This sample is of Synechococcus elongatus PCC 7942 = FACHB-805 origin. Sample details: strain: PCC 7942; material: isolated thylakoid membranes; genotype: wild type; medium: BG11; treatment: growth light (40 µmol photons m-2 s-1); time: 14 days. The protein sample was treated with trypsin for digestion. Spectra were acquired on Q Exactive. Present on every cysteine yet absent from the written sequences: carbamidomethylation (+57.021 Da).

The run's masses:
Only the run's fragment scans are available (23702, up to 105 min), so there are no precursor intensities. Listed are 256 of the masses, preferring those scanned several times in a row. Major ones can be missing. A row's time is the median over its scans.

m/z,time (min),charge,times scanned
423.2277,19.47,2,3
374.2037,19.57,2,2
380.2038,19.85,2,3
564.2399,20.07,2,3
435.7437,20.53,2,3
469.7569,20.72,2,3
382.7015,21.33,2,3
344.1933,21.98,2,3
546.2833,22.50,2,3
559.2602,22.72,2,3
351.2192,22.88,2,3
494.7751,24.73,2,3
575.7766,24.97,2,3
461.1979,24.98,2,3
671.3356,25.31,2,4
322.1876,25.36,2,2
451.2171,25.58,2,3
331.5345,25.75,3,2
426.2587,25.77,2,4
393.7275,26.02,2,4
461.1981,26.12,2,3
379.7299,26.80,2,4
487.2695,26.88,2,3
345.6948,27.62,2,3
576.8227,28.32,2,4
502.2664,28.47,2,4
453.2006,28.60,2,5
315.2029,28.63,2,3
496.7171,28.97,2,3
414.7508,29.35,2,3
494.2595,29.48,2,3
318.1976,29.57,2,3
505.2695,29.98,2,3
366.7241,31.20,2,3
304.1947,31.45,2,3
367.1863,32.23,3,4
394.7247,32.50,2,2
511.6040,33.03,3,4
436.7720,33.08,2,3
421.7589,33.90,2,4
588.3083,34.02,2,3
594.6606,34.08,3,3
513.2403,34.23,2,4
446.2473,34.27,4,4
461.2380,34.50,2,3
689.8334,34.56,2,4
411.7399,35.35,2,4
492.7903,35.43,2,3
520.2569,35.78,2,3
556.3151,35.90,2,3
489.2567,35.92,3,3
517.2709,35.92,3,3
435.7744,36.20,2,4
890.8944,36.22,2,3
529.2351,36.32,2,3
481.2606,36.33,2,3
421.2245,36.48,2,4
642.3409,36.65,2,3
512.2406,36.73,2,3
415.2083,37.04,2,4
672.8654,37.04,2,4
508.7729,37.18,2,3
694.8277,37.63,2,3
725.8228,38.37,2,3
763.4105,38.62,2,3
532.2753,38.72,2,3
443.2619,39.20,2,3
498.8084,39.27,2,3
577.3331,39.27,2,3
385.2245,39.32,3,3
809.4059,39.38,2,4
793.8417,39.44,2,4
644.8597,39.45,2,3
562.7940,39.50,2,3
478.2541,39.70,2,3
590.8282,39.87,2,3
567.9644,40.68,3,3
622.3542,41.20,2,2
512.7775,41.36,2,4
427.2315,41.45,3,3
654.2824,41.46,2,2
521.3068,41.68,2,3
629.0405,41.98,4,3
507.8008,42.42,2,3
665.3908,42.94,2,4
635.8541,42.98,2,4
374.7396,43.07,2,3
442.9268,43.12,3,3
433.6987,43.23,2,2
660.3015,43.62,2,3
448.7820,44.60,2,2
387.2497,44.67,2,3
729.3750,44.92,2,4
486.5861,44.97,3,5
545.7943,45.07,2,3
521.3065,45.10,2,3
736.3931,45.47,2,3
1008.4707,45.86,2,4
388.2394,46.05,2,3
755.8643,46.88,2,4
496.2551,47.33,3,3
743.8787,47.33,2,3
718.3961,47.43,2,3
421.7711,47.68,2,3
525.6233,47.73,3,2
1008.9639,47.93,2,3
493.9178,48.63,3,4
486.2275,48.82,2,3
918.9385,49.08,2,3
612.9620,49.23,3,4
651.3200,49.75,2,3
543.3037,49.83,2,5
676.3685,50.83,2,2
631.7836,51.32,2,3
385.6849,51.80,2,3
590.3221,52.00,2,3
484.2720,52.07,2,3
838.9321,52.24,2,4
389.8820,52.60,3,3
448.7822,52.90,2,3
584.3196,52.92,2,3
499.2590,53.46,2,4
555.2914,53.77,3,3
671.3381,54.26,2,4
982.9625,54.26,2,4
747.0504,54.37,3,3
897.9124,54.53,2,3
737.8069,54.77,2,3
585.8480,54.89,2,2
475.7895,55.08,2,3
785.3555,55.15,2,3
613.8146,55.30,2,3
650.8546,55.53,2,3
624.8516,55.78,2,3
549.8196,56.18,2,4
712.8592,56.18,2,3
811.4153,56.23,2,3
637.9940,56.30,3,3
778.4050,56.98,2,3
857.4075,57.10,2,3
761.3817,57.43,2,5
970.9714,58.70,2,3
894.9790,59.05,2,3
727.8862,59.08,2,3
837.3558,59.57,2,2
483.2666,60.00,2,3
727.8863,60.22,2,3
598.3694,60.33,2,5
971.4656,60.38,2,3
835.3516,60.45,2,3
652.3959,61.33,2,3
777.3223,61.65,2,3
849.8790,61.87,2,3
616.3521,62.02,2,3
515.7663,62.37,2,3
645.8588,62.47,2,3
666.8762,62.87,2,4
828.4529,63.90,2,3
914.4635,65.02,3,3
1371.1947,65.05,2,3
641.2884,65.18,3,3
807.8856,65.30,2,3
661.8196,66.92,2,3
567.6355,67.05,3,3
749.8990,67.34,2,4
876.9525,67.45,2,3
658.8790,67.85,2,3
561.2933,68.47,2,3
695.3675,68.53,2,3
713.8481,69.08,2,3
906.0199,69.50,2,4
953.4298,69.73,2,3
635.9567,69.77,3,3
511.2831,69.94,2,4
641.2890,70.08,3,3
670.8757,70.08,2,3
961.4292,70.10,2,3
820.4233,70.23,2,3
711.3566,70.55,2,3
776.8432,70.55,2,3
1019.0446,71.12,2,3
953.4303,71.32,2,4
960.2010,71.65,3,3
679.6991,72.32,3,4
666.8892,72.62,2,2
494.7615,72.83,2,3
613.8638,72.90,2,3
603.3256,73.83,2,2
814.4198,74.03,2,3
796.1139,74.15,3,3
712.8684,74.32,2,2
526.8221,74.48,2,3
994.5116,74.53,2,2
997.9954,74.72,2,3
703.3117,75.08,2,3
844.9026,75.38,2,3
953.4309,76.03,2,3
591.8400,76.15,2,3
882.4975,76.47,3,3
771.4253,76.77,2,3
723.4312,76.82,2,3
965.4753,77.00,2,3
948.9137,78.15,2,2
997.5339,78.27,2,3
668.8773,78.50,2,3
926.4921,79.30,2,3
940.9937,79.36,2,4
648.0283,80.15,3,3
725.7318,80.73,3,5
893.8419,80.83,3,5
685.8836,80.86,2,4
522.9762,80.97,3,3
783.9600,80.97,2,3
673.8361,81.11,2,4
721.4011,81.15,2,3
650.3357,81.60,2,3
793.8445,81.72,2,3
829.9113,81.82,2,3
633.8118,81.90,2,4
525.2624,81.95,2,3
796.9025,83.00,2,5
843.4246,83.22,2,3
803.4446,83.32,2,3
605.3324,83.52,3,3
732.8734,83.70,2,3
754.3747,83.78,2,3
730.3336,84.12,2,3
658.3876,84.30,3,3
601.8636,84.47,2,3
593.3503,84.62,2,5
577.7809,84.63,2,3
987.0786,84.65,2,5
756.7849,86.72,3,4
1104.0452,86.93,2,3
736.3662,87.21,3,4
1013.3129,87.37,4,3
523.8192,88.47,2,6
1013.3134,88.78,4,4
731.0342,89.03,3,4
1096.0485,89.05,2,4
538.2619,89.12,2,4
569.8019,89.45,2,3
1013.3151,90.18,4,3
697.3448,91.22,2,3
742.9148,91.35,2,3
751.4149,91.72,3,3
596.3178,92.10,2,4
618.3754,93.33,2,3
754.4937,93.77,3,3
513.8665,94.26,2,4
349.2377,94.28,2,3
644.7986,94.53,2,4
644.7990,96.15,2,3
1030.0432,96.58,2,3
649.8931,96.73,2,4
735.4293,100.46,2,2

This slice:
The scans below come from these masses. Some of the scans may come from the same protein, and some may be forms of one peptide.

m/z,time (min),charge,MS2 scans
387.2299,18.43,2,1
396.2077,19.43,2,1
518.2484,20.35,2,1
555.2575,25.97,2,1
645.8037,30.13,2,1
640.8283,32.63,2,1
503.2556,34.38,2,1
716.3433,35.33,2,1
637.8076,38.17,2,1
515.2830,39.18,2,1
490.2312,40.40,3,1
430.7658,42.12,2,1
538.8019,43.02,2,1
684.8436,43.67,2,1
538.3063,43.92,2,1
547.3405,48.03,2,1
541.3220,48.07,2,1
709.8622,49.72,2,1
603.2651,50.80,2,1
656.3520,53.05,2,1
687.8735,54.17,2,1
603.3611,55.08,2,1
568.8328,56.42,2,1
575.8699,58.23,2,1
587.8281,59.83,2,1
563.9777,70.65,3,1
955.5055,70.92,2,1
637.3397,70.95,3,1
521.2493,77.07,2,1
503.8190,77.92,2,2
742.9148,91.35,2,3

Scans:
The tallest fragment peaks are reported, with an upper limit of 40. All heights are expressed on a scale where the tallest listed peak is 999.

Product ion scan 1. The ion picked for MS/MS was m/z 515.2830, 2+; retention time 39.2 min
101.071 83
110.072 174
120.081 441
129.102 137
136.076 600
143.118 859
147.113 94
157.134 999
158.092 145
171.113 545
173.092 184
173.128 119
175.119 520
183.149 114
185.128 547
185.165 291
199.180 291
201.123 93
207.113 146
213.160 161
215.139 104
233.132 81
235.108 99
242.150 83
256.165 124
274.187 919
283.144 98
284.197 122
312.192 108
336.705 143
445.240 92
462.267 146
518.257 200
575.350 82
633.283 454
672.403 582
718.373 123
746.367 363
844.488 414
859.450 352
Best candidate: AVLIDEDVR
Assignment confidence: near certain
Protein: DRTGG domain-containing protein (Synpcc7942_0863, Q31PX6)
Fragment assignments:
| m/z | ion |
|---|---|
| 274.187 | y2 |
| 143.118 | a2 |
| 171.113 | b2 |
| 175.119 | y1 |
| 633.283 | y5 |
| 746.367 | y6 |
| 859.450 | y7 |
| 518.257 | y4 |
| 158.092 | y1-NH3 |
| 284.197 | b3 |

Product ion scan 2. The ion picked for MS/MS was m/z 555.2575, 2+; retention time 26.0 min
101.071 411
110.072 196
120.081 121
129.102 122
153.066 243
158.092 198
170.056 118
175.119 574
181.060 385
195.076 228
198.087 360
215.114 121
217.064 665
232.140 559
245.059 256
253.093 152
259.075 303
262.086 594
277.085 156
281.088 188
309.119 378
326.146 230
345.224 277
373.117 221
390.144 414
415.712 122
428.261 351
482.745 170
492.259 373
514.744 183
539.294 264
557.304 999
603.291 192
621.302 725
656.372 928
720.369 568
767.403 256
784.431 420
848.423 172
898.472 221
Best candidate: M[Oxidation]NQVEM[Oxidation]LGR
Assignment confidence: near certain
Protein: D-fructose 1,6-bisphosphatase class 2/sedoheptulose 1,7-bisphosphatase (Synpcc7942_0505, Q31QY2)
Fragment assignments:
| m/z | ion |
|---|---|
| 557.304 | y5-CH4SO |
| 656.372 | y6-CH4SO |
| 621.302 | y5 |
| 262.086 | b2 |
| 175.119 | y1 |
| 720.369 | y6 |
| 232.140 | y2 |
| 784.431 | y7-CH4SO |
| 390.144 | b3 |
| 101.071 | imm. Q |
| 492.259 | y4 |
| 198.087 | b2-CH4SO |
| 428.261 | y4-CH4SO |
| 259.075 | int EM[Oxidation]-H2O |
| 345.224 | y3 |
| 245.059 | b2-NH3 |
| 326.146 | b3-CH4SO |
| 898.472 | y8-CH4SO |
| 373.117 | b3-NH3 |
| 158.092 | y1-NH3 |
| 603.291 | y5-H2O |
| 848.423 | y7 |
| 277.085 | int EM[Oxidation] |
| 415.712 | y7-H2O²⁺ |
| 215.114 | y2-NH3 |

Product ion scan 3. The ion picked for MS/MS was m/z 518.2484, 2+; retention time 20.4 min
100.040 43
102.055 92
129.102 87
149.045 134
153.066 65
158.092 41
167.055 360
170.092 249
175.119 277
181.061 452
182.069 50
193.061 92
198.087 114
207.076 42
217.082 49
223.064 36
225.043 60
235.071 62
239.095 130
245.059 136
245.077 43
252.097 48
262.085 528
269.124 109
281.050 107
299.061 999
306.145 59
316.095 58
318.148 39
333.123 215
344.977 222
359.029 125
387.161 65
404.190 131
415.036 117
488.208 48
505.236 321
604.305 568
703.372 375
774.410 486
Best candidate: NM[Oxidation]AVVTGGDR
Assignment confidence: near certain
Protein: DRTGG domain-containing protein (Synpcc7942_0863, Q31PX6)
Fragment assignments:
| m/z | ion |
|---|---|
| 604.305 | y6 |
| 262.085 | b2 |
| 774.410 | y8 |
| 703.372 | y7 |
| 505.236 | y5 |
| 175.119 | y1 |
| 333.123 | b3 |
| 245.059 | b2-NH3 |
| 404.190 | y4 |
| 198.087 | b2-CH4SO |
| 269.124 | b3-CH4SO |
| 387.161 | y4-NH3 |
| 316.095 | b3-NH3 |
| 488.208 | y5-NH3 |
| 158.092 | y1-NH3 |
| 318.148 | int M[Oxidation]AV |

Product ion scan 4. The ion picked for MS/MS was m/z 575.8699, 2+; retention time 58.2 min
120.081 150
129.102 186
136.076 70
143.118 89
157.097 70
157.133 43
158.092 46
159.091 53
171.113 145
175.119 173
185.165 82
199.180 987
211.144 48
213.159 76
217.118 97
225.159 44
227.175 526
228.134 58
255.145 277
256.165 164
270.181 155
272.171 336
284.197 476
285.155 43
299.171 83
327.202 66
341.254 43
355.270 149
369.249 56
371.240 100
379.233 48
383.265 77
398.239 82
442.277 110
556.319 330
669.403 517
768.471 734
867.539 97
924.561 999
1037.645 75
Best candidate: LLGVVLNAVPR
Assignment confidence: near certain
Protein: DRTGG domain-containing protein (Synpcc7942_0863, Q31PX6)
Fragment assignments:
| m/z | ion |
|---|---|
| 924.561 | y9 |
| 199.180 | a2 |
| 768.471 | y7 |
| 227.175 | b2 |
| 669.403 | y6 |
| 284.197 | b3 |
| 272.171 | y2 |
| 556.319 | y5 |
| 255.145 | y2-NH3 |
| 129.102 | int GV-CO |
| 175.119 | y1 |
| 256.165 | int GVV |
| 270.181 | int LGV |
| 355.270 | a4 |
| 171.113 | int LG |
| 442.277 | y4 |
| 371.240 | y3 |
| 867.539 | y8 |
| 143.118 | int LG-CO |
| 299.171 | int LNA |
| 185.165 | int VL-CO |
| 398.239 | int VLNA |
| 383.265 | b4 |
| 213.159 | int VL |
| 1037.645 | y10 |
| 157.097 | int GV |
| 327.202 | int VLN |
| 228.134 | int LN |
| 369.249 | int LGVV |
| 158.092 | y1-NH3 |
| 285.155 | int NAV |

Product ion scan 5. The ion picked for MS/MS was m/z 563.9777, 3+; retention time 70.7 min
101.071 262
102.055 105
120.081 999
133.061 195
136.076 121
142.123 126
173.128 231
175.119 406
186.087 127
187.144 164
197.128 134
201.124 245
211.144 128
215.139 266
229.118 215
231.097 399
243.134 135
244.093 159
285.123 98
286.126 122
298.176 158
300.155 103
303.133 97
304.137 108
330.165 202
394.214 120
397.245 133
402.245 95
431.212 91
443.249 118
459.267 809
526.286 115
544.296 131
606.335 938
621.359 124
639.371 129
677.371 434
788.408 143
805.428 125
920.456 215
Best candidate: LTTVEIIDQAFGQVR
Assignment confidence: near certain
Protein: DRTGG domain-containing protein (Synpcc7942_0863, Q31PX6)
Fragment assignments:
| m/z | ion |
|---|---|
| 120.081 | imm. F |
| 606.335 | y5 |
| 459.267 | y4 |
| 677.371 | y6 |
| 175.119 | y1 |
| 215.139 | b2 |
| 101.071 | imm. Q |
| 201.124 | int TV |
| 173.128 | int TV-CO |
| 229.118 | int VE |
| 920.456 | y8 |
| 330.165 | int TVE |
| 187.144 | a2 |
| 244.093 | int DQ |
| 298.176 | b3-H2O |
| 788.408 | y7-NH3 |
| 243.134 | int EI |
| 197.128 | b2-H2O |
| 397.245 | b4-H2O |
| 544.296 | b5 |
| 639.371 | b6-H2O |
| 186.087 | int GQ |
| 805.428 | y7 |
| 443.249 | int TVEI |
| 526.286 | b5-H2O |
| 102.055 | imm. E |
| 402.245 | y3 |
| 431.212 | int TTVE |

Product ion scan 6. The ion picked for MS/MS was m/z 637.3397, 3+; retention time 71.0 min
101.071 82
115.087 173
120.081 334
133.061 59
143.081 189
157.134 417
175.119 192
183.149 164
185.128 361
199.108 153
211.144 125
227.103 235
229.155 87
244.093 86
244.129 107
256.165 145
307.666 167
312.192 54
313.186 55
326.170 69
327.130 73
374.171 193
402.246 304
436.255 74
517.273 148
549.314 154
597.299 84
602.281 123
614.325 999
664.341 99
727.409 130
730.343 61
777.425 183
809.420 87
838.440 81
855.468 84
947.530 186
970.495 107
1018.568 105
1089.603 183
Best candidate: AATPLPEFLDQLPDNLR
Assignment confidence: near certain
Protein: Uncharacterized protein (Synpcc7942_1804, Q31M85)
Fragment assignments:
| m/z | ion |
|---|---|
| 614.325 | y5 |
| 120.081 | imm. F |
| 402.246 | y3 |
| 227.103 | int PE |
| 374.171 | int PEF |
| 175.119 | y1 |
| 143.081 | b2 |
| 115.087 | a2 |
| 307.666 | y5²⁺ |
| 183.149 | int PL-CO |
| 199.108 | int TP |
| 517.273 | y4 |
| 727.409 | y6 |
| 211.144 | int PL |
| 602.281 | int PEFLD |
| 244.129 | b3 |
| 970.495 | y8 |
| 809.420 | b8-H2O |
| 244.093 | int DQ |
| 855.468 | y7 |
| 597.299 | y5-NH3 |
| 101.071 | imm. Q |
| 838.440 | y7-NH3 |
| 436.255 | b5-H2O |
| 327.130 | int PDN |
| 326.170 | int LPD |
| 730.343 | int PEFLDQ |
| 312.192 | int TPL |

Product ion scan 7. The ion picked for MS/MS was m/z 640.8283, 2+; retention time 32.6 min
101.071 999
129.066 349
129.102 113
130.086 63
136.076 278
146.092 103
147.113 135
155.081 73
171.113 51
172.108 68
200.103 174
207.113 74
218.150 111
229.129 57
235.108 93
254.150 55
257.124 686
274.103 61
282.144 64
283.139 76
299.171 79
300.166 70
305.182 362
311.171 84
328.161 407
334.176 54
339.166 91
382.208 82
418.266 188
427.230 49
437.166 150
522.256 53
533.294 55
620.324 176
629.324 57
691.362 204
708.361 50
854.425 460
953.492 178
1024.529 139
Best candidate: GAQAVYASDISAK
Assignment confidence: near certain
Protein: Magnesium protoporphyrin IX methyltransferase (sek0031, Q8GMR1)
Fragment assignments:
| m/z | ion |
|---|---|
| 101.071 | a2 |
| 257.124 | b3 |
| 854.425 | y8 |
| 328.161 | b4 |
| 305.182 | y3 |
| 129.066 | b2 |
| 136.076 | imm. Y |
| 691.362 | y7 |
| 418.266 | y4 |
| 953.492 | y9 |
| 620.324 | y6 |
| 200.103 | int AQ |
| 437.166 | int YASD |
| 1024.529 | y10 |
| 147.113 | y1 |
| 129.102 | y1-H2O |
| 218.150 | y2 |
| 235.108 | int YA |
| 299.171 | int QAV |
| 207.113 | int YA-CO |
| 300.166 | a4 |
| 172.108 | int AQ-CO |
| 130.086 | y1-NH3 |
| 274.103 | int ASD |
| 229.129 | a3 |
| 533.294 | y5 |
| 334.176 | int AVY |
| 171.113 | int AV |
| 427.230 | b5 |

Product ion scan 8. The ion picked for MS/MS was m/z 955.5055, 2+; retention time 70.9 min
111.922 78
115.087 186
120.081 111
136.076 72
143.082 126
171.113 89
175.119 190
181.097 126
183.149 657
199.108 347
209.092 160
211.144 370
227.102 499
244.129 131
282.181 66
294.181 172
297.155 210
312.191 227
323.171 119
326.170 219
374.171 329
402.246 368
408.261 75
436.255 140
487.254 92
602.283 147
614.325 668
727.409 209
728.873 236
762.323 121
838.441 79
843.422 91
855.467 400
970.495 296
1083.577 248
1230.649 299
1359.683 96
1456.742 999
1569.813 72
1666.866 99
The same neutral mass as scan 6, at another charge and at about the same time. Recurring here: that scan's b2, b3, y1, y3, y5, y6, y7 and y8.
Best candidate: AATPLPEFLDQLPDNLR
Assignment confidence: near certain
Protein: Uncharacterized protein (Synpcc7942_1804, Q31M85)
Fragment assignments:
| m/z | ion |
|---|---|
| 1456.742 | y12 |
| 614.325 | y5 |
| 183.149 | int PL-CO |
| 227.102 | int PE |
| 855.467 | y7 |
| 211.144 | int PL |
| 402.246 | y3 |
| 199.108 | int TP |
| 374.171 | int PEF |
| 1230.649 | y10 |
| 970.495 | y8 |
| 1083.577 | y9 |
| 728.873 | y12²⁺ |
| 312.191 | int TPL |
| 326.170 | int LPD |
| 727.409 | y6 |
| 175.119 | y1 |
| 115.087 | a2 |
| 294.181 | int TPL-H2O |
| 209.092 | int PE-H2O |
| 602.283 | int PEFLD |
| 436.255 | b5-H2O |
| 244.129 | b3 |
| 181.097 | int TP-H2O |
| 143.082 | b2 |
| 323.171 | b4-H2O |
| 120.081 | imm. F |
| 1666.866 | y14 |
| 1359.683 | y11 |
| 487.254 | int LPEF |
| 171.113 | int TP-CO |
| 838.441 | y7-NH3 |
| 1569.813 | y13 |

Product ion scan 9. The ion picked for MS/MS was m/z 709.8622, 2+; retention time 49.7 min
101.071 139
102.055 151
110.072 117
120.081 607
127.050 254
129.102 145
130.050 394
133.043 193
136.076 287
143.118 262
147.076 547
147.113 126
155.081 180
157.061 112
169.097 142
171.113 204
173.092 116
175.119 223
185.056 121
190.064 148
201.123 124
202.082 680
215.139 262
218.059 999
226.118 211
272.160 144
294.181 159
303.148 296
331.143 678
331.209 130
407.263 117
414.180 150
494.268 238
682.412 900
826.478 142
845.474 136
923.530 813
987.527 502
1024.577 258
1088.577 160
Best candidate: CGITPGLLM[Oxidation]EGVR
Assignment confidence: likely
Protein: D-fructose 1,6-bisphosphatase class 2/sedoheptulose 1,7-bisphosphatase (Synpcc7942_0505, Q31QY2), if the peptide is right
Fragment assignments:
| m/z | ion |
|---|---|
| 218.059 | b2 |
| 923.530 | y9-CH4SO |
| 331.143 | b3 |
| 987.527 | y9 |
| 303.148 | a3 |
| 1024.577 | y10-CH4SO |
| 494.268 | y9²⁺ |
| 175.119 | y1 |
| 133.043 | a1 |
| 1088.577 | y10 |
| 102.055 | imm. E |
| 414.180 | b4-H2O |
| 190.064 | a2 |
| 272.160 | int GIT |
| 826.478 | y8-CH4SO |
| 331.209 | y3 |

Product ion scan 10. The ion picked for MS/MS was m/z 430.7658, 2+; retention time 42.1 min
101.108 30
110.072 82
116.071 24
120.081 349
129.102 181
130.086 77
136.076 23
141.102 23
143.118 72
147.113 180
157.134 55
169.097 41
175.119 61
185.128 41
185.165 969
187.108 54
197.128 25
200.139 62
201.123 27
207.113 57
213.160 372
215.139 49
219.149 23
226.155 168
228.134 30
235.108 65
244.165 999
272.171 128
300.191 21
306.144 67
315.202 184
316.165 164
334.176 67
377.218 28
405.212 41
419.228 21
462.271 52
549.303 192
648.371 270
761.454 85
Best candidate: VLVSFAPK
Assignment confidence: near certain
Protein: Magnesium protoporphyrin IX methyltransferase (sek0031, Q8GMR1)
Fragment assignments:
| m/z | ion |
|---|---|
| 244.165 | y2 |
| 185.165 | a2 |
| 213.160 | b2 |
| 120.081 | imm. F |
| 648.371 | y6 |
| 549.303 | y5 |
| 315.202 | y3 |
| 129.102 | y1-H2O |
| 147.113 | y1 |
| 226.155 | y2-H2O |
| 316.165 | int FAP |
| 761.454 | y7 |
| 130.086 | y1-NH3 |
| 334.176 | int VSF |
| 306.144 | int SFA |
| 235.108 | int SF |
| 207.113 | int SF-CO |
| 187.108 | int VS |
| 462.271 | y4 |
| 169.097 | int AP |
| 405.212 | int VSFA |
| 101.108 | imm. K |
| 141.102 | int AP-CO |
| 300.191 | int LVS |

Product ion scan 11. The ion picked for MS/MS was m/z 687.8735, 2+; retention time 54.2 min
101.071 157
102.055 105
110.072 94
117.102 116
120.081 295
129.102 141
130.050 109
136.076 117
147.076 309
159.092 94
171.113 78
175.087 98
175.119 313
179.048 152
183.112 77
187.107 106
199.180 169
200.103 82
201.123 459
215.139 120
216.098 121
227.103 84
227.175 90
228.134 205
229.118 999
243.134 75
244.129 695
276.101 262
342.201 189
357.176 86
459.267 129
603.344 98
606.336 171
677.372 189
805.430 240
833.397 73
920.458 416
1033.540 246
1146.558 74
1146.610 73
Relative to scan 5, the neutral mass is about 315.18 Da lighter. Recurring here: that scan's y1, y4, y5, y6, y7 and y8. Shifted by that mass: scan 5's b5 to 229.118 (b2 here).
Best candidate: VEIIDQAFGQVR
Assignment confidence: near certain
Protein: DRTGG domain-containing protein (Synpcc7942_0863, Q31PX6)
Fragment assignments:
| m/z | ion |
|---|---|
| 229.118 | b2 |
| 201.123 | a2 |
| 920.458 | y8 |
| 175.119 | y1 |
| 120.081 | imm. F |
| 1033.540 | y9 |
| 805.430 | y7 |
| 228.134 | int QV |
| 677.372 | y6 |
| 342.201 | b3 |
| 606.336 | y5 |
| 199.180 | int II-CO |
| 101.071 | imm. Q |
| 459.267 | y4 |
| 215.139 | int EI-CO |
| 102.055 | imm. E |
| 227.175 | int II |
| 357.176 | int IDQ |
| 200.103 | int QA |
| 243.134 | int EI |

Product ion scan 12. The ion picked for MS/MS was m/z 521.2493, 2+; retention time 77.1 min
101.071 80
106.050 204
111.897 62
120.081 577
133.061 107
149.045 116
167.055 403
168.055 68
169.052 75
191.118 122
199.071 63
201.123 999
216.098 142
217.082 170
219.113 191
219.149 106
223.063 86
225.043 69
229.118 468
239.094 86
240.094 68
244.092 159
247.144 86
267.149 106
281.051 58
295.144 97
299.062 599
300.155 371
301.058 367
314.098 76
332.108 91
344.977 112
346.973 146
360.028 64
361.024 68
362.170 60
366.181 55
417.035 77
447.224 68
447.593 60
Best candidate: unidentified

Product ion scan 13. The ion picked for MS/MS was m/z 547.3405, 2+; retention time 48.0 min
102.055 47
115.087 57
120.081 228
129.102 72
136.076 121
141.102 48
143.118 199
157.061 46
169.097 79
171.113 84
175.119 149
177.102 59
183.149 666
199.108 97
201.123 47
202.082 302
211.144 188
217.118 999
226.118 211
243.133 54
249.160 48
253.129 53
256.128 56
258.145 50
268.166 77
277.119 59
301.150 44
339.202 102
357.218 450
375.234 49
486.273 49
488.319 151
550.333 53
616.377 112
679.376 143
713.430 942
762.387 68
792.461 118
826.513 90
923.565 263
Best candidate: VAPLPQIISR
Assignment confidence: near certain
Protein: DRTGG domain-containing protein (Synpcc7942_0863, Q31PX6)
Fragment assignments:
| m/z | ion |
|---|---|
| 713.430 | y6 |
| 357.218 | y6²⁺ |
| 923.565 | y8 |
| 143.118 | a2 |
| 488.319 | y4 |
| 175.119 | y1 |
| 616.377 | y5 |
| 339.202 | int LPQ |
| 826.513 | y7 |
| 171.113 | b2 |
| 268.166 | b3 |
| 375.234 | y3 |

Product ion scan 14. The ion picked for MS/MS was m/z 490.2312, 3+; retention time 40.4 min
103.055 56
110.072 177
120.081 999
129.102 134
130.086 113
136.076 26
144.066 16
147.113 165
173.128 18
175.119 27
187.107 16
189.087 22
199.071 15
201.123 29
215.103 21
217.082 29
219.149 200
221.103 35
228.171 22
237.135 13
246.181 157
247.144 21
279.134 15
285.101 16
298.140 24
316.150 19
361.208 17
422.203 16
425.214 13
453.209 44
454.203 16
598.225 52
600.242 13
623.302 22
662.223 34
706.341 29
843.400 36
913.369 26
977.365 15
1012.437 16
Best candidate: FVDTVHM[Oxidation]FDDVK
Assignment confidence: near certain
Protein: D-fructose 1,6-bisphosphatase class 2/sedoheptulose 1,7-bisphosphatase (Synpcc7942_0505, Q31QY2)
Fragment assignments:
| m/z | ion |
|---|---|
| 120.081 | imm. F |
| 219.149 | a2 |
| 110.072 | imm. H |
| 147.113 | y1 |
| 246.181 | y2 |
| 129.102 | y1-H2O |
| 130.086 | y1-NH3 |
| 453.209 | int DTVH |
| 843.400 | y7-CH4SO |
| 706.341 | y6-CH4SO |
| 201.123 | int TV |
| 217.082 | int DT |
| 298.140 | int VDT-H2O |
| 623.302 | y5 |
| 189.087 | int DT-CO |
| 228.171 | y2-H2O |
| 215.103 | int VD |
| 247.144 | b2 |
| 316.150 | int VDT |
| 173.128 | int TV-CO |
| 361.208 | y3 |
| 187.107 | int VD-CO |
| 454.203 | y7²⁺ |
| 422.203 | y7-CH4SO²⁺ |
| 285.101 | int HM[Oxidation] |
| 199.071 | int DT-H2O |
| 237.135 | int VH |

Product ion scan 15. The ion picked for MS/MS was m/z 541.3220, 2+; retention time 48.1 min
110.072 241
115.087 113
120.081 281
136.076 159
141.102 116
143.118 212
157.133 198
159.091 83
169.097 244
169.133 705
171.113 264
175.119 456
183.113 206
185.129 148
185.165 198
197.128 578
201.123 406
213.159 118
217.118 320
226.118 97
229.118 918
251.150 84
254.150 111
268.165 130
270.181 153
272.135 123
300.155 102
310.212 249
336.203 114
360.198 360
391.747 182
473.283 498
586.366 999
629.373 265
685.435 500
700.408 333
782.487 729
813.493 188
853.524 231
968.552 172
Best candidate: LDAPVLLANR
Assignment confidence: near certain
Protein: DRTGG domain-containing protein (Synpcc7942_0863, Q31PX6)
Fragment assignments:
| m/z | ion |
|---|---|
| 586.366 | y5 |
| 229.118 | b2 |
| 782.487 | y7 |
| 169.133 | int PV-CO |
| 197.128 | int PV |
| 685.435 | y6 |
| 473.283 | y4 |
| 175.119 | y1 |
| 201.123 | a2 |
| 360.198 | y3 |
| 310.212 | int PVL |
| 169.097 | int AP |
| 853.524 | y8 |
| 185.165 | int VL-CO |
| 157.133 | int LA-CO |
| 391.747 | y7²⁺ |
| 968.552 | y9 |
| 185.129 | int LA |
| 268.165 | int APV |
| 272.135 | y2-NH3 |
| 213.159 | int VL |
| 141.102 | int AP-CO |
| 300.155 | b3 |

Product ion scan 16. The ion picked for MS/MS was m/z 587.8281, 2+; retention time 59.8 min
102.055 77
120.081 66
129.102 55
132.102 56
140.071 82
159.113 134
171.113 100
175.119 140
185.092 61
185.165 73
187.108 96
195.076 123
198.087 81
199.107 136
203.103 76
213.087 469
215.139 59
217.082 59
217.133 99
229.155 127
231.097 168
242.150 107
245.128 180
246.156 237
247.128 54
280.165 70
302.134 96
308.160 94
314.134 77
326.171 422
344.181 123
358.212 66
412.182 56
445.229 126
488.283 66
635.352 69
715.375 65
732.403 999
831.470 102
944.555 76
Best candidate: ETLVPFLEAR
Assignment confidence: near certain
Protein: DRTGG domain-containing protein (Synpcc7942_0863, Q31PX6)
Fragment assignments:
| m/z | ion |
|---|---|
| 732.403 | y6 |
| 213.087 | b2-H2O |
| 326.171 | b3-H2O |
| 246.156 | y2 |
| 245.128 | int PF |
| 231.097 | b2 |
| 175.119 | y1 |
| 344.181 | b3 |
| 831.470 | y7 |
| 217.133 | int PF-CO |
| 102.055 | a1 |
| 203.103 | a2 |
| 944.555 | y8 |
| 635.352 | y5 |
| 488.283 | y4 |
| 358.212 | int PFL |
| 120.081 | imm. F |
| 715.375 | y6-NH3 |
| 215.139 | int TL |

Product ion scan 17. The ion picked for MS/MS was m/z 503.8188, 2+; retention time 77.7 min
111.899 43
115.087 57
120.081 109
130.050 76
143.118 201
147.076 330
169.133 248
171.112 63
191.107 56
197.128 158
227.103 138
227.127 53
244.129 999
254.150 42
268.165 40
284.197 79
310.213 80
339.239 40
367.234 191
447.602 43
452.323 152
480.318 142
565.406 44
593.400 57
Best candidate: GIPVLGLLPQ
Assignment confidence: near certain
Protein: DRTGG domain-containing protein (Synpcc7942_0863, Q31PX6)
Fragment assignments:
| m/z | ion |
|---|---|
| 244.129 | y2 |
| 147.076 | y1 |
| 169.133 | int PV-CO |
| 143.118 | a2 |
| 367.234 | b4 |
| 197.128 | int PV |
| 452.323 | a5 |
| 480.318 | b5 |
| 227.103 | y2-NH3 |
| 310.213 | int IPV |
| 284.197 | int LGL |
| 130.050 | y1-NH3 |
| 171.112 | b2 |
| 593.400 | int PVLGLL |
| 339.239 | a4 |
| 268.165 | b3 |

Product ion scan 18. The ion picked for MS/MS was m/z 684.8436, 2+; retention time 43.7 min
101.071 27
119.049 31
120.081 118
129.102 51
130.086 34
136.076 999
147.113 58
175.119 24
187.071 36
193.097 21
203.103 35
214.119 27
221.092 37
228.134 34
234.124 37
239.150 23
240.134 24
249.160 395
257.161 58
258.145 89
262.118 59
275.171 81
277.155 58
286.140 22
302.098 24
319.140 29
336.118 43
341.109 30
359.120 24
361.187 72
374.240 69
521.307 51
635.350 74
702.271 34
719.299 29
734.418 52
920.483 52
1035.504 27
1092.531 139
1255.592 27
Best candidate: IYGDGEVNFVQK
Assignment confidence: near certain
Protein: Magnesium protoporphyrin IX methyltransferase (sek0031, Q8GMR1)
Fragment assignments:
| m/z | ion |
|---|---|
| 136.076 | imm. Y |
| 249.160 | a2 |
| 1092.531 | y10 |
| 120.081 | imm. F |
| 258.145 | y2-NH3 |
| 275.171 | y2 |
| 635.350 | y5 |
| 361.187 | int VNF |
| 374.240 | y3 |
| 262.118 | int NF |
| 277.155 | b2 |
| 257.161 | y2-H2O |
| 147.113 | y1 |
| 920.483 | y8 |
| 734.418 | y6 |
| 129.102 | y1-H2O |
| 521.307 | y4 |
| 336.118 | int YGD |
| 234.124 | int NF-CO |
| 221.092 | int YG |
| 187.071 | int GE |
| 130.086 | y1-NH3 |
| 228.134 | int VQ |
| 101.071 | imm. Q |
| 214.119 | int VN |
| 1035.504 | y9 |
| 1255.592 | y11 |
| 302.098 | int DGE |
| 359.120 | int GDGE |
| 286.140 | int GEV |
| 193.097 | int YG-CO |

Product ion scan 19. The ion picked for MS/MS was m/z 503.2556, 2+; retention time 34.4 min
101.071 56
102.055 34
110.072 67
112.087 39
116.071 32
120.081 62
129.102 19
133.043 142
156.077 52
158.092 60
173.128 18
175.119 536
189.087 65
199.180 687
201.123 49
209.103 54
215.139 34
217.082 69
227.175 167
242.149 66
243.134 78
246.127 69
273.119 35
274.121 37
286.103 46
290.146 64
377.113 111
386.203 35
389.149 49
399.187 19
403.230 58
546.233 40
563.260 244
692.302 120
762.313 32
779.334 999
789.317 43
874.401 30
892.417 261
Best candidate: ILSECLDR
Assignment confidence: near certain
Protein: D-fructose 1,6-bisphosphatase class 2/sedoheptulose 1,7-bisphosphatase (Synpcc7942_0505, Q31QY2)
Fragment assignments:
| m/z | ion |
|---|---|
| 779.334 | y6 |
| 199.180 | a2 |
| 175.119 | y1 |
| 892.417 | y7 |
| 563.260 | y4 |
| 227.175 | b2 |
| 133.043 | imm. C(cam) |
| 692.302 | y5 |
| 377.113 | int SEC |
| 217.082 | int SE |
| 246.127 | int CL-CO |
| 189.087 | int SE-CO |
| 290.146 | y2 |
| 158.092 | y1-NH3 |
| 403.230 | y3 |
| 201.123 | int LS |
| 389.149 | int CLD |
| 546.233 | y4-NH3 |
| 112.087 | imm. R-NH3 |
| 274.121 | int CL |
| 273.119 | y2-NH3 |
| 386.203 | y3-NH3 |
| 102.055 | imm. E |
| 762.313 | y6-NH3 |
| 874.401 | y7-H2O |
| 173.128 | int LS-CO |

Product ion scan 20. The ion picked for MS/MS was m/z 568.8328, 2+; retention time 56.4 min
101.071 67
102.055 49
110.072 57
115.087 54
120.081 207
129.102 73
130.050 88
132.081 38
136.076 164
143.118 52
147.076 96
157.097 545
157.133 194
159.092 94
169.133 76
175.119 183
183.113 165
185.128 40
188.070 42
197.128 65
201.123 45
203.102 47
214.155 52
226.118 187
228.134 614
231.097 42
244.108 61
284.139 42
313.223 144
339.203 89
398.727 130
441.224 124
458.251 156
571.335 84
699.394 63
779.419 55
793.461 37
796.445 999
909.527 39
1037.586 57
Best candidate: VGAIPQLPWR
Assignment confidence: near certain
Protein: CAAX prenyl protease 2/Lysostaphin resistance protein A-like domain-containing protein (Synpcc7942_0340, Q31RE7)
Fragment assignments:
| m/z | ion |
|---|---|
| 796.445 | y6 |
| 228.134 | b3 |
| 157.097 | b2 |
| 157.133 | int AI-CO |
| 226.118 | int PQ |
| 175.119 | y1 |
| 458.251 | y3 |
| 398.727 | y6²⁺ |
| 441.224 | y3-NH3 |
| 159.092 | imm. W |
| 339.203 | int IPQ |
| 571.335 | y4 |
| 129.102 | a2 |
| 101.071 | imm. Q |
| 699.394 | y5 |
| 1037.586 | y9 |
| 779.419 | y6-NH3 |
| 284.139 | int PW |
| 185.128 | int AI |
| 909.527 | y7 |

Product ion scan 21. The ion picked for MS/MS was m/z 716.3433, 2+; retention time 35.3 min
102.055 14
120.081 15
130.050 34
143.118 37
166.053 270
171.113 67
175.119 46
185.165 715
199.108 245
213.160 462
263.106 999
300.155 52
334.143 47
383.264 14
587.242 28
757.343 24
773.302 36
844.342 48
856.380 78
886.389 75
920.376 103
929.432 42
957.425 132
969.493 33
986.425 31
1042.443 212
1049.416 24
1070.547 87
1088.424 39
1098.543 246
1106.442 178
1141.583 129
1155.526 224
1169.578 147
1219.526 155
Best candidate: IVIGEGERDEAPM[Oxidation]
Assignment confidence: near certain
Protein: D-fructose 1,6-bisphosphatase class 2/sedoheptulose 1,7-bisphosphatase (Synpcc7942_0505, Q31QY2)
Fragment assignments:
| m/z | ion |
|---|---|
| 263.106 | y2 |
| 185.165 | a2 |
| 213.160 | b2 |
| 166.053 | y1 |
| 1098.543 | b10 |
| 199.108 | y2-CH4SO |
| 1155.526 | y11-CH4SO |
| 1042.443 | y10-CH4SO |
| 1106.442 | y10 |
| 1219.526 | y11 |
| 1169.578 | b11 |
| 1141.583 | a11 |
| 920.376 | y8 |
| 1070.547 | a10 |
| 856.380 | y8-CH4SO |
| 171.113 | int IG |
| 300.155 | int IGE |
| 334.143 | y3 |
| 1088.424 | y10-H2O |
| 143.118 | int IG-CO |
| 969.493 | b9 |
| 1049.416 | y9 |
| 383.264 | b4 |
| 102.055 | imm. E |

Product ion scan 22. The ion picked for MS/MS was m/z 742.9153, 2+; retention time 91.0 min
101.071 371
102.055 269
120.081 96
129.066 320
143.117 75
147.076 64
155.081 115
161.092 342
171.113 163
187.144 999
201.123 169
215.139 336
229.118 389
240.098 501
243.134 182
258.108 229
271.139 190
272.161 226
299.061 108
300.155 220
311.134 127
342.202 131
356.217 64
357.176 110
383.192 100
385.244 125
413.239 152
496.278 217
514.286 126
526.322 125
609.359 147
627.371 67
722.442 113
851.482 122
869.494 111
Best candidate: TIGLEIIEVVEQAA
Assignment confidence: near certain
Protein: D-fructose 1,6-bisphosphatase class 2/sedoheptulose 1,7-bisphosphatase (Synpcc7942_0505, Q31QY2)
Fragment assignments:
| m/z | ion |
|---|---|
| 187.144 | a2 |
| 240.098 | int EQ-H2O |
| 229.118 | int EV |
| 101.071 | imm. Q |
| 161.092 | y2 |
| 215.139 | b2 |
| 102.055 | imm. E |
| 258.108 | int EQ |
| 272.161 | b3 |
| 300.155 | int GLE |
| 496.278 | b5-H2O |
| 271.139 | y3-H2O |
| 243.134 | int LE |
| 201.123 | int EV-CO |
| 171.113 | int IG |
| 413.239 | int IGLE |
| 609.359 | b6-H2O |
| 342.202 | int IEV |
| 514.286 | b5 |
| 385.244 | b4 |
| 851.482 | b8-H2O |
| 722.442 | b7-H2O |
| 869.494 | b8 |
| 357.176 | int VEQ |
| 143.117 | int IG-CO |
| 627.371 | b6 |
| 356.217 | int LEI |

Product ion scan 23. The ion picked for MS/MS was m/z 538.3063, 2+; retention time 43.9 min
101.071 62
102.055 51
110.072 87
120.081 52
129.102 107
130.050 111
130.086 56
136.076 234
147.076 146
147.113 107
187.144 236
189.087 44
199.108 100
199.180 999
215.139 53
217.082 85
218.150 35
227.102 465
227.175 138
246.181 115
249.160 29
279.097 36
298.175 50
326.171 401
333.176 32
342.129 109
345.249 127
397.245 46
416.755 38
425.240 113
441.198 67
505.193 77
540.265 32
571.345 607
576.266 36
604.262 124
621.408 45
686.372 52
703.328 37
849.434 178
Best candidate: LIYDPEVVK
Assignment confidence: near certain
Protein: D-fructose 1,6-bisphosphatase class 2/sedoheptulose 1,7-bisphosphatase (Synpcc7942_0505, Q31QY2)
Fragment assignments:
| m/z | ion |
|---|---|
| 199.180 | a2 |
| 571.345 | y5 |
| 227.102 | int PE |
| 326.171 | int PEV |
| 136.076 | imm. Y |
| 849.434 | y7 |
| 227.175 | b2 |
| 345.249 | y3 |
| 246.181 | y2 |
| 425.240 | int PEVV |
| 342.129 | int DPE |
| 147.113 | y1 |
| 129.102 | y1-H2O |
| 199.108 | int PE-CO |
| 505.193 | int YDPE |
| 441.198 | int DPEV |
| 130.086 | y1-NH3 |
| 686.372 | y6 |
| 102.055 | imm. E |
| 279.097 | int YD |

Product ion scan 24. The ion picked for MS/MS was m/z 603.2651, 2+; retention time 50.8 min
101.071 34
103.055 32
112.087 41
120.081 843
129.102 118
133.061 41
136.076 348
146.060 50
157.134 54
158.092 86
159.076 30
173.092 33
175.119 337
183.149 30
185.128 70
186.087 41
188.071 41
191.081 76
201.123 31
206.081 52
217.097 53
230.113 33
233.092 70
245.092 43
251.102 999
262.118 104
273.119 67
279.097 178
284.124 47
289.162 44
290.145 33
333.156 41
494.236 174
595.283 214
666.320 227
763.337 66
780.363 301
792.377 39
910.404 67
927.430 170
Best candidate: DYFNATGFDR
Assignment confidence: near certain
Protein: Magnesium protoporphyrin IX methyltransferase (sek0031, Q8GMR1)
Fragment assignments:
| m/z | ion |
|---|---|
| 251.102 | a2 |
| 120.081 | imm. F |
| 136.076 | imm. Y |
| 175.119 | y1 |
| 780.363 | y7 |
| 666.320 | y6 |
| 595.283 | y5 |
| 279.097 | b2 |
| 494.236 | y4 |
| 927.430 | y8 |
| 262.118 | int FN |
| 158.092 | y1-NH3 |
| 273.119 | y2-NH3 |
| 910.404 | y8-NH3 |
| 763.337 | y7-NH3 |
| 186.087 | int NA |
| 112.087 | imm. R-NH3 |
| 333.156 | int FNA |
| 290.145 | y2 |
| 230.113 | int ATG |
| 173.092 | int AT |
| 159.076 | int TG |

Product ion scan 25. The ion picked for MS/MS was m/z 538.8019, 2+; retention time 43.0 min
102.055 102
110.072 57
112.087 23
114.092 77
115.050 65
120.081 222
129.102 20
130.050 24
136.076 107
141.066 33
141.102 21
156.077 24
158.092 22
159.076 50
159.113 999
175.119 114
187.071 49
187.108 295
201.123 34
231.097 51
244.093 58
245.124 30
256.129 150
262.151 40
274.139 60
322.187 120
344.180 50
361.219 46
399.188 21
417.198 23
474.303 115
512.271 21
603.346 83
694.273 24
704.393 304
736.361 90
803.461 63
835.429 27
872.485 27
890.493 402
Best candidate: SVSVTELVSR
Assignment confidence: near certain
Protein: DRTGG domain-containing protein (Synpcc7942_0863, Q31PX6)
Fragment assignments:
| m/z | ion |
|---|---|
| 159.113 | a2 |
| 890.493 | y8 |
| 704.393 | y6 |
| 187.108 | b2 |
| 256.129 | b3-H2O |
| 474.303 | y4 |
| 175.119 | y1 |
| 102.055 | imm. E |
| 603.346 | y5 |
| 803.461 | y7 |
| 274.139 | b3 |
| 231.097 | int TE |
| 344.180 | int TEL |
| 361.219 | y3 |
| 262.151 | y2 |
| 201.123 | int VT |
| 245.124 | y2-NH3 |
| 872.485 | y8-H2O |
| 417.198 | int SVTE |
| 112.087 | imm. R-NH3 |
| 158.092 | y1-NH3 |

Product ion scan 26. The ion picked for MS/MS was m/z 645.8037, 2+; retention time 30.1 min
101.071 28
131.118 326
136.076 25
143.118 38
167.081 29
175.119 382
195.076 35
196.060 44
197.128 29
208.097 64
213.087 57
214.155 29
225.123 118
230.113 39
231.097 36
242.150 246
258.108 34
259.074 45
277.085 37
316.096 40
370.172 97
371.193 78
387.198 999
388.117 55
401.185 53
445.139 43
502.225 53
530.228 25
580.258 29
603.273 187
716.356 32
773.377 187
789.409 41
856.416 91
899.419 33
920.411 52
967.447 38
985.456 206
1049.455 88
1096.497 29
Best candidate: LQEM[Oxidation]GITDPDR
Assignment confidence: near certain
Protein: D-fructose 1,6-bisphosphatase class 2/sedoheptulose 1,7-bisphosphatase (Synpcc7942_0505, Q31QY2)
Fragment assignments:
| m/z | ion |
|---|---|
| 387.198 | y3 |
| 175.119 | y1 |
| 242.150 | b2 |
| 985.456 | y9-CH4SO |
| 603.273 | y5 |
| 773.377 | y7 |
| 225.123 | b2-NH3 |
| 370.172 | y3-NH3 |
| 856.416 | y8-CH4SO |
| 1049.455 | y9 |
| 371.193 | b3 |
| 213.087 | int DP |
| 502.225 | y4 |
| 920.411 | y8 |
| 259.074 | int EM[Oxidation]-H2O |
| 230.113 | int QE-CO |
| 277.085 | int EM[Oxidation] |
| 258.108 | int QE |
| 716.356 | y6 |
| 214.155 | a2 |
| 580.258 | y10-H2O²⁺ |
| 101.071 | imm. Q |

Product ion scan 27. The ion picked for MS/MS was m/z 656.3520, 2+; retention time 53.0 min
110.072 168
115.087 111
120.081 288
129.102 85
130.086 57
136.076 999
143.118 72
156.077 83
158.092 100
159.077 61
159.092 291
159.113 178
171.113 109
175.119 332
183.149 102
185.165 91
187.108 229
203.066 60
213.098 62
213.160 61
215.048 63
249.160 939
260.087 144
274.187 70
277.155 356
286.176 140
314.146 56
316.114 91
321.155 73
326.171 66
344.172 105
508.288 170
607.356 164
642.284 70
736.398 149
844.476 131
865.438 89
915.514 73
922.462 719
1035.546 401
Best candidate: LYIGEEVGIYR
Assignment confidence: near certain
Protein: D-fructose 1,6-bisphosphatase class 2/sedoheptulose 1,7-bisphosphatase (Synpcc7942_0505, Q31QY2)
Fragment assignments:
| m/z | ion |
|---|---|
| 136.076 | imm. Y |
| 249.160 | a2 |
| 922.462 | y8 |
| 1035.546 | y9 |
| 277.155 | b2 |
| 175.119 | y1 |
| 508.288 | y4 |
| 607.356 | y5 |
| 736.398 | y6 |
| 171.113 | int IG |
| 158.092 | y1-NH3 |
| 316.114 | int GEE |
| 865.438 | y7 |
| 321.155 | y2-NH3 |
| 143.118 | int IG-CO |

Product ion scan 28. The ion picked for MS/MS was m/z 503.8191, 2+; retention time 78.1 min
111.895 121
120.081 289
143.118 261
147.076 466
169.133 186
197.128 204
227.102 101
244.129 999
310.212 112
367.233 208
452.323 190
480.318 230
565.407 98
The same precursor as scan 17 and at about the same time. The peaks in common include that scan's b4, b5, y1 and y2.
Best candidate: GIPVLGLLPQ
Assignment confidence: very likely
Protein: DRTGG domain-containing protein (Synpcc7942_0863, Q31PX6)
Fragment assignments:
| m/z | ion |
|---|---|
| 244.129 | y2 |
| 147.076 | y1 |
| 143.118 | a2 |
| 480.318 | b5 |
| 367.233 | b4 |
| 197.128 | int PV |
| 452.323 | a5 |
| 169.133 | int PV-CO |
| 310.212 | int IPV |
| 227.102 | y2-NH3 |

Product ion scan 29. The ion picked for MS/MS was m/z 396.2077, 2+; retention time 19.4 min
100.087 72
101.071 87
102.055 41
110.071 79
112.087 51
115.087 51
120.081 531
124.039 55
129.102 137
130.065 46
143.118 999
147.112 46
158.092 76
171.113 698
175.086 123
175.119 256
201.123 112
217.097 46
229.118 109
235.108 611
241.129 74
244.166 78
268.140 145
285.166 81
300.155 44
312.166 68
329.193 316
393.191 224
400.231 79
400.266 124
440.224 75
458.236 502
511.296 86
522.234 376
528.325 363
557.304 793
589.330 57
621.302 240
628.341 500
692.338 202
Best candidate: VAVEAM[Oxidation]R
Assignment confidence: near certain
Protein: D-fructose 1,6-bisphosphatase class 2/sedoheptulose 1,7-bisphosphatase (Synpcc7942_0505, Q31QY2)
Fragment assignments:
| m/z | ion |
|---|---|
| 143.118 | a2 |
| 557.304 | y5-CH4SO |
| 171.113 | b2 |
| 458.236 | y4-CH4SO |
| 628.341 | y6-CH4SO |
| 522.234 | y4 |
| 329.193 | y3-CH4SO |
| 175.119 | y1 |
| 621.302 | y5 |
| 393.191 | y3 |
| 692.338 | y6 |
| 158.092 | y1-NH3 |
| 112.087 | imm. R-NH3 |
| 300.155 | int AVE |
| 102.055 | imm. E |

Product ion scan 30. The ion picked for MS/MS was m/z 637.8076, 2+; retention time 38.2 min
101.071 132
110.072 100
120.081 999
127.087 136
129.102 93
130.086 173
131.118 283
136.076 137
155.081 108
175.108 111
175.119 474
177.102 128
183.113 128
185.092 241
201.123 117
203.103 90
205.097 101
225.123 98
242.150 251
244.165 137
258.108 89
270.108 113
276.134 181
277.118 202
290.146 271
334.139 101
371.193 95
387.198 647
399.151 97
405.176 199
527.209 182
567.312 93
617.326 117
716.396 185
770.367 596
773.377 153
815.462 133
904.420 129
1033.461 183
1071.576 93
Compared with scan 26, the neutral mass is about 15.99 Da lighter. The peaks in common include scan 26's b2, b3, y1 and y3. Moved by the same mass: that scan's y8 to 904.420, y9 to 1033.461.
Best candidate: LQEMGITDPDR
Assignment confidence: near certain
Protein: D-fructose 1,6-bisphosphatase class 2/sedoheptulose 1,7-bisphosphatase (Synpcc7942_0505, Q31QY2)
Fragment assignments:
| m/z | ion |
|---|---|
| 387.198 | y3 |
| 175.119 | y1 |
| 290.146 | y2 |
| 242.150 | b2 |
| 1033.461 | y9 |
| 101.071 | imm. Q |
| 904.420 | y8 |
| 225.123 | b2-NH3 |
| 371.193 | b3 |

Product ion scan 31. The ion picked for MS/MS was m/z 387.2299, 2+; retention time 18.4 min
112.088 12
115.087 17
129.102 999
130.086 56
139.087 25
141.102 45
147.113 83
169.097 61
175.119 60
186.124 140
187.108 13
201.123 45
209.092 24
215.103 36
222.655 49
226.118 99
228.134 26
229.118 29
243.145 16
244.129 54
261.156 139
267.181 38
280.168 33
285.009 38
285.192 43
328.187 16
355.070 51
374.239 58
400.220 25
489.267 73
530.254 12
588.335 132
Best candidate: GKVDINK
Assignment confidence: near certain
Protein: D-fructose 1,6-bisphosphatase class 2/sedoheptulose 1,7-bisphosphatase (Synpcc7942_0505, Q31QY2)
Fragment assignments:
| m/z | ion |
|---|---|
| 129.102 | y1-H2O |
| 186.124 | b2 |
| 261.156 | y2 |
| 588.335 | y5 |
| 147.113 | y1 |
| 489.267 | y4 |
| 169.097 | b2-NH3 |
| 374.239 | y3 |
| 130.086 | y1-NH3 |
| 244.129 | y2-NH3 |
| 285.192 | b3 |
| 267.181 | b3-H2O |
| 400.220 | b4 |
| 243.145 | y2-H2O |
| 328.187 | int VDI |

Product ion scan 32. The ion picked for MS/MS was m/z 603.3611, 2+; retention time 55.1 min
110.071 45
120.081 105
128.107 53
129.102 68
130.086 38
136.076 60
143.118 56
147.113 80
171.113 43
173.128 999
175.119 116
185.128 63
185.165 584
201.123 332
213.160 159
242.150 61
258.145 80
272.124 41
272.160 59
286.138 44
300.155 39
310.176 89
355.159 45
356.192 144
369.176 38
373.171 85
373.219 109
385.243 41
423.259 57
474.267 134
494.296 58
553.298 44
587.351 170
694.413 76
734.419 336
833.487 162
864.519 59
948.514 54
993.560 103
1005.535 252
Best candidate: unknown

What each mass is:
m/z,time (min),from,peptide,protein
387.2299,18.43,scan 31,GKVDINK,Synpcc7942_0505
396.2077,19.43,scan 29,VAVEAM[Oxidation]R,Synpcc7942_0505
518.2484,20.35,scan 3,NM[Oxidation]AVVTGGDR,DRTGG domain-containing protein (Q31PX6)
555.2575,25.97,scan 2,M[Oxidation]NQVEM[Oxidation]LGR,Synpcc7942_0505
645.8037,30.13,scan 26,LQEM[Oxidation]GITDPDR,Synpcc7942_0505
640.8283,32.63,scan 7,GAQAVYASDISAK,Magnesium protoporphyrin IX methyltransferase (Q8GMR1)
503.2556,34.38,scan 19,ILSECLDR,Synpcc7942_0505
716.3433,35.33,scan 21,IVIGEGERDEAPM[Oxidation],Synpcc7942_0505
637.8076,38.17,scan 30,LQEMGITDPDR,Synpcc7942_0505
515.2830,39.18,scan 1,AVLIDEDVR,DRTGG domain-containing protein (Q31PX6)
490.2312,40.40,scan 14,FVDTVHM[Oxidation]FDDVK,Synpcc7942_0505
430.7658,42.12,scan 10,VLVSFAPK,Magnesium protoporphyrin IX methyltransferase (Q8GMR1)
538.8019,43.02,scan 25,SVSVTELVSR,DRTGG domain-containing protein (Q31PX6)
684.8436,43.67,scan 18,IYGDGEVNFVQK,Magnesium protoporphyrin IX methyltransferase (Q8GMR1)
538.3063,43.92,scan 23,LIYDPEVVK,Synpcc7942_0505
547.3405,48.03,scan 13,VAPLPQIISR,DRTGG domain-containing protein (Q31PX6)
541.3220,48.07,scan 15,LDAPVLLANR,DRTGG domain-containing protein (Q31PX6)
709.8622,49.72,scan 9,CGITPGLLM[Oxidation]EGVR (uncertain),"Synpcc7942_0505, if the peptide is right"
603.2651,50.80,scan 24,DYFNATGFDR,Magnesium protoporphyrin IX methyltransferase (Q8GMR1)
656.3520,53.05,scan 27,LYIGEEVGIYR,Synpcc7942_0505
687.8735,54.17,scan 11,VEIIDQAFGQVR,DRTGG domain-containing protein (Q31PX6)
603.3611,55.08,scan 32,unknown,-
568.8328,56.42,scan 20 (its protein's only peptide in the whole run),VGAIPQLPWR,CAAX prenyl protease 2/Lysostaphin resistance protein A-like domain-containing protein (Q31RE7) (rests on one peptide)
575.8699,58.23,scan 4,LLGVVLNAVPR,DRTGG domain-containing protein (Q31PX6)
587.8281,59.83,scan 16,ETLVPFLEAR,DRTGG domain-containing protein (Q31PX6)
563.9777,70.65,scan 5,LTTVEIIDQAFGQVR,DRTGG domain-containing protein (Q31PX6)
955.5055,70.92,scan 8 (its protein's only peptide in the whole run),AATPLPEFLDQLPDNLR,Uncharacterized protein (Q31M85) (rests on one peptide)
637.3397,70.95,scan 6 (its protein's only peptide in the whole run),AATPLPEFLDQLPDNLR,Uncharacterized protein (Q31M85) (rests on one peptide)
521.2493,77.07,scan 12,unknown,-
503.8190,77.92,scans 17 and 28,GIPVLGLLPQ,DRTGG domain-containing protein (Q31PX6)
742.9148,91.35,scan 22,TIGLEIIEVVEQAA,Synpcc7942_0505

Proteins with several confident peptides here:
- Scans 1, 3, 4, 5, 11, 13, 15, 16, 17, 25 and 28: 10 peptides of DRTGG domain-containing protein (Synpcc7942_0863, Q31PX6). These scans cover residues 82-90, 168-177, 198-208, 216-235, 241-250, 288-297, 318-327 and 343-357 of its 393 residues.
- Scans 2, 14, 19, 21, 22, 23, 26, 27, 29, 30 and 31: 10 peptides of D-fructose 1,6-bisphosphatase class 2/sedoheptulose 1,7-bisphosphatase (Synpcc7942_0505, Q31QY2). These scans cover residues 4-17, 35-41, 44-76, 143-149, 157-164, 244-252, 267-277 and 329-340 of its 345 residues. Scan 9 may belong here too.
- Scans 7, 10, 18 and 24: 4 peptides of Magnesium protoporphyrin IX methyltransferase (sek0031, Q8GMR1). These scans cover residues 12-21, 25-36, 82-94 and 158-165 of its 239 residues.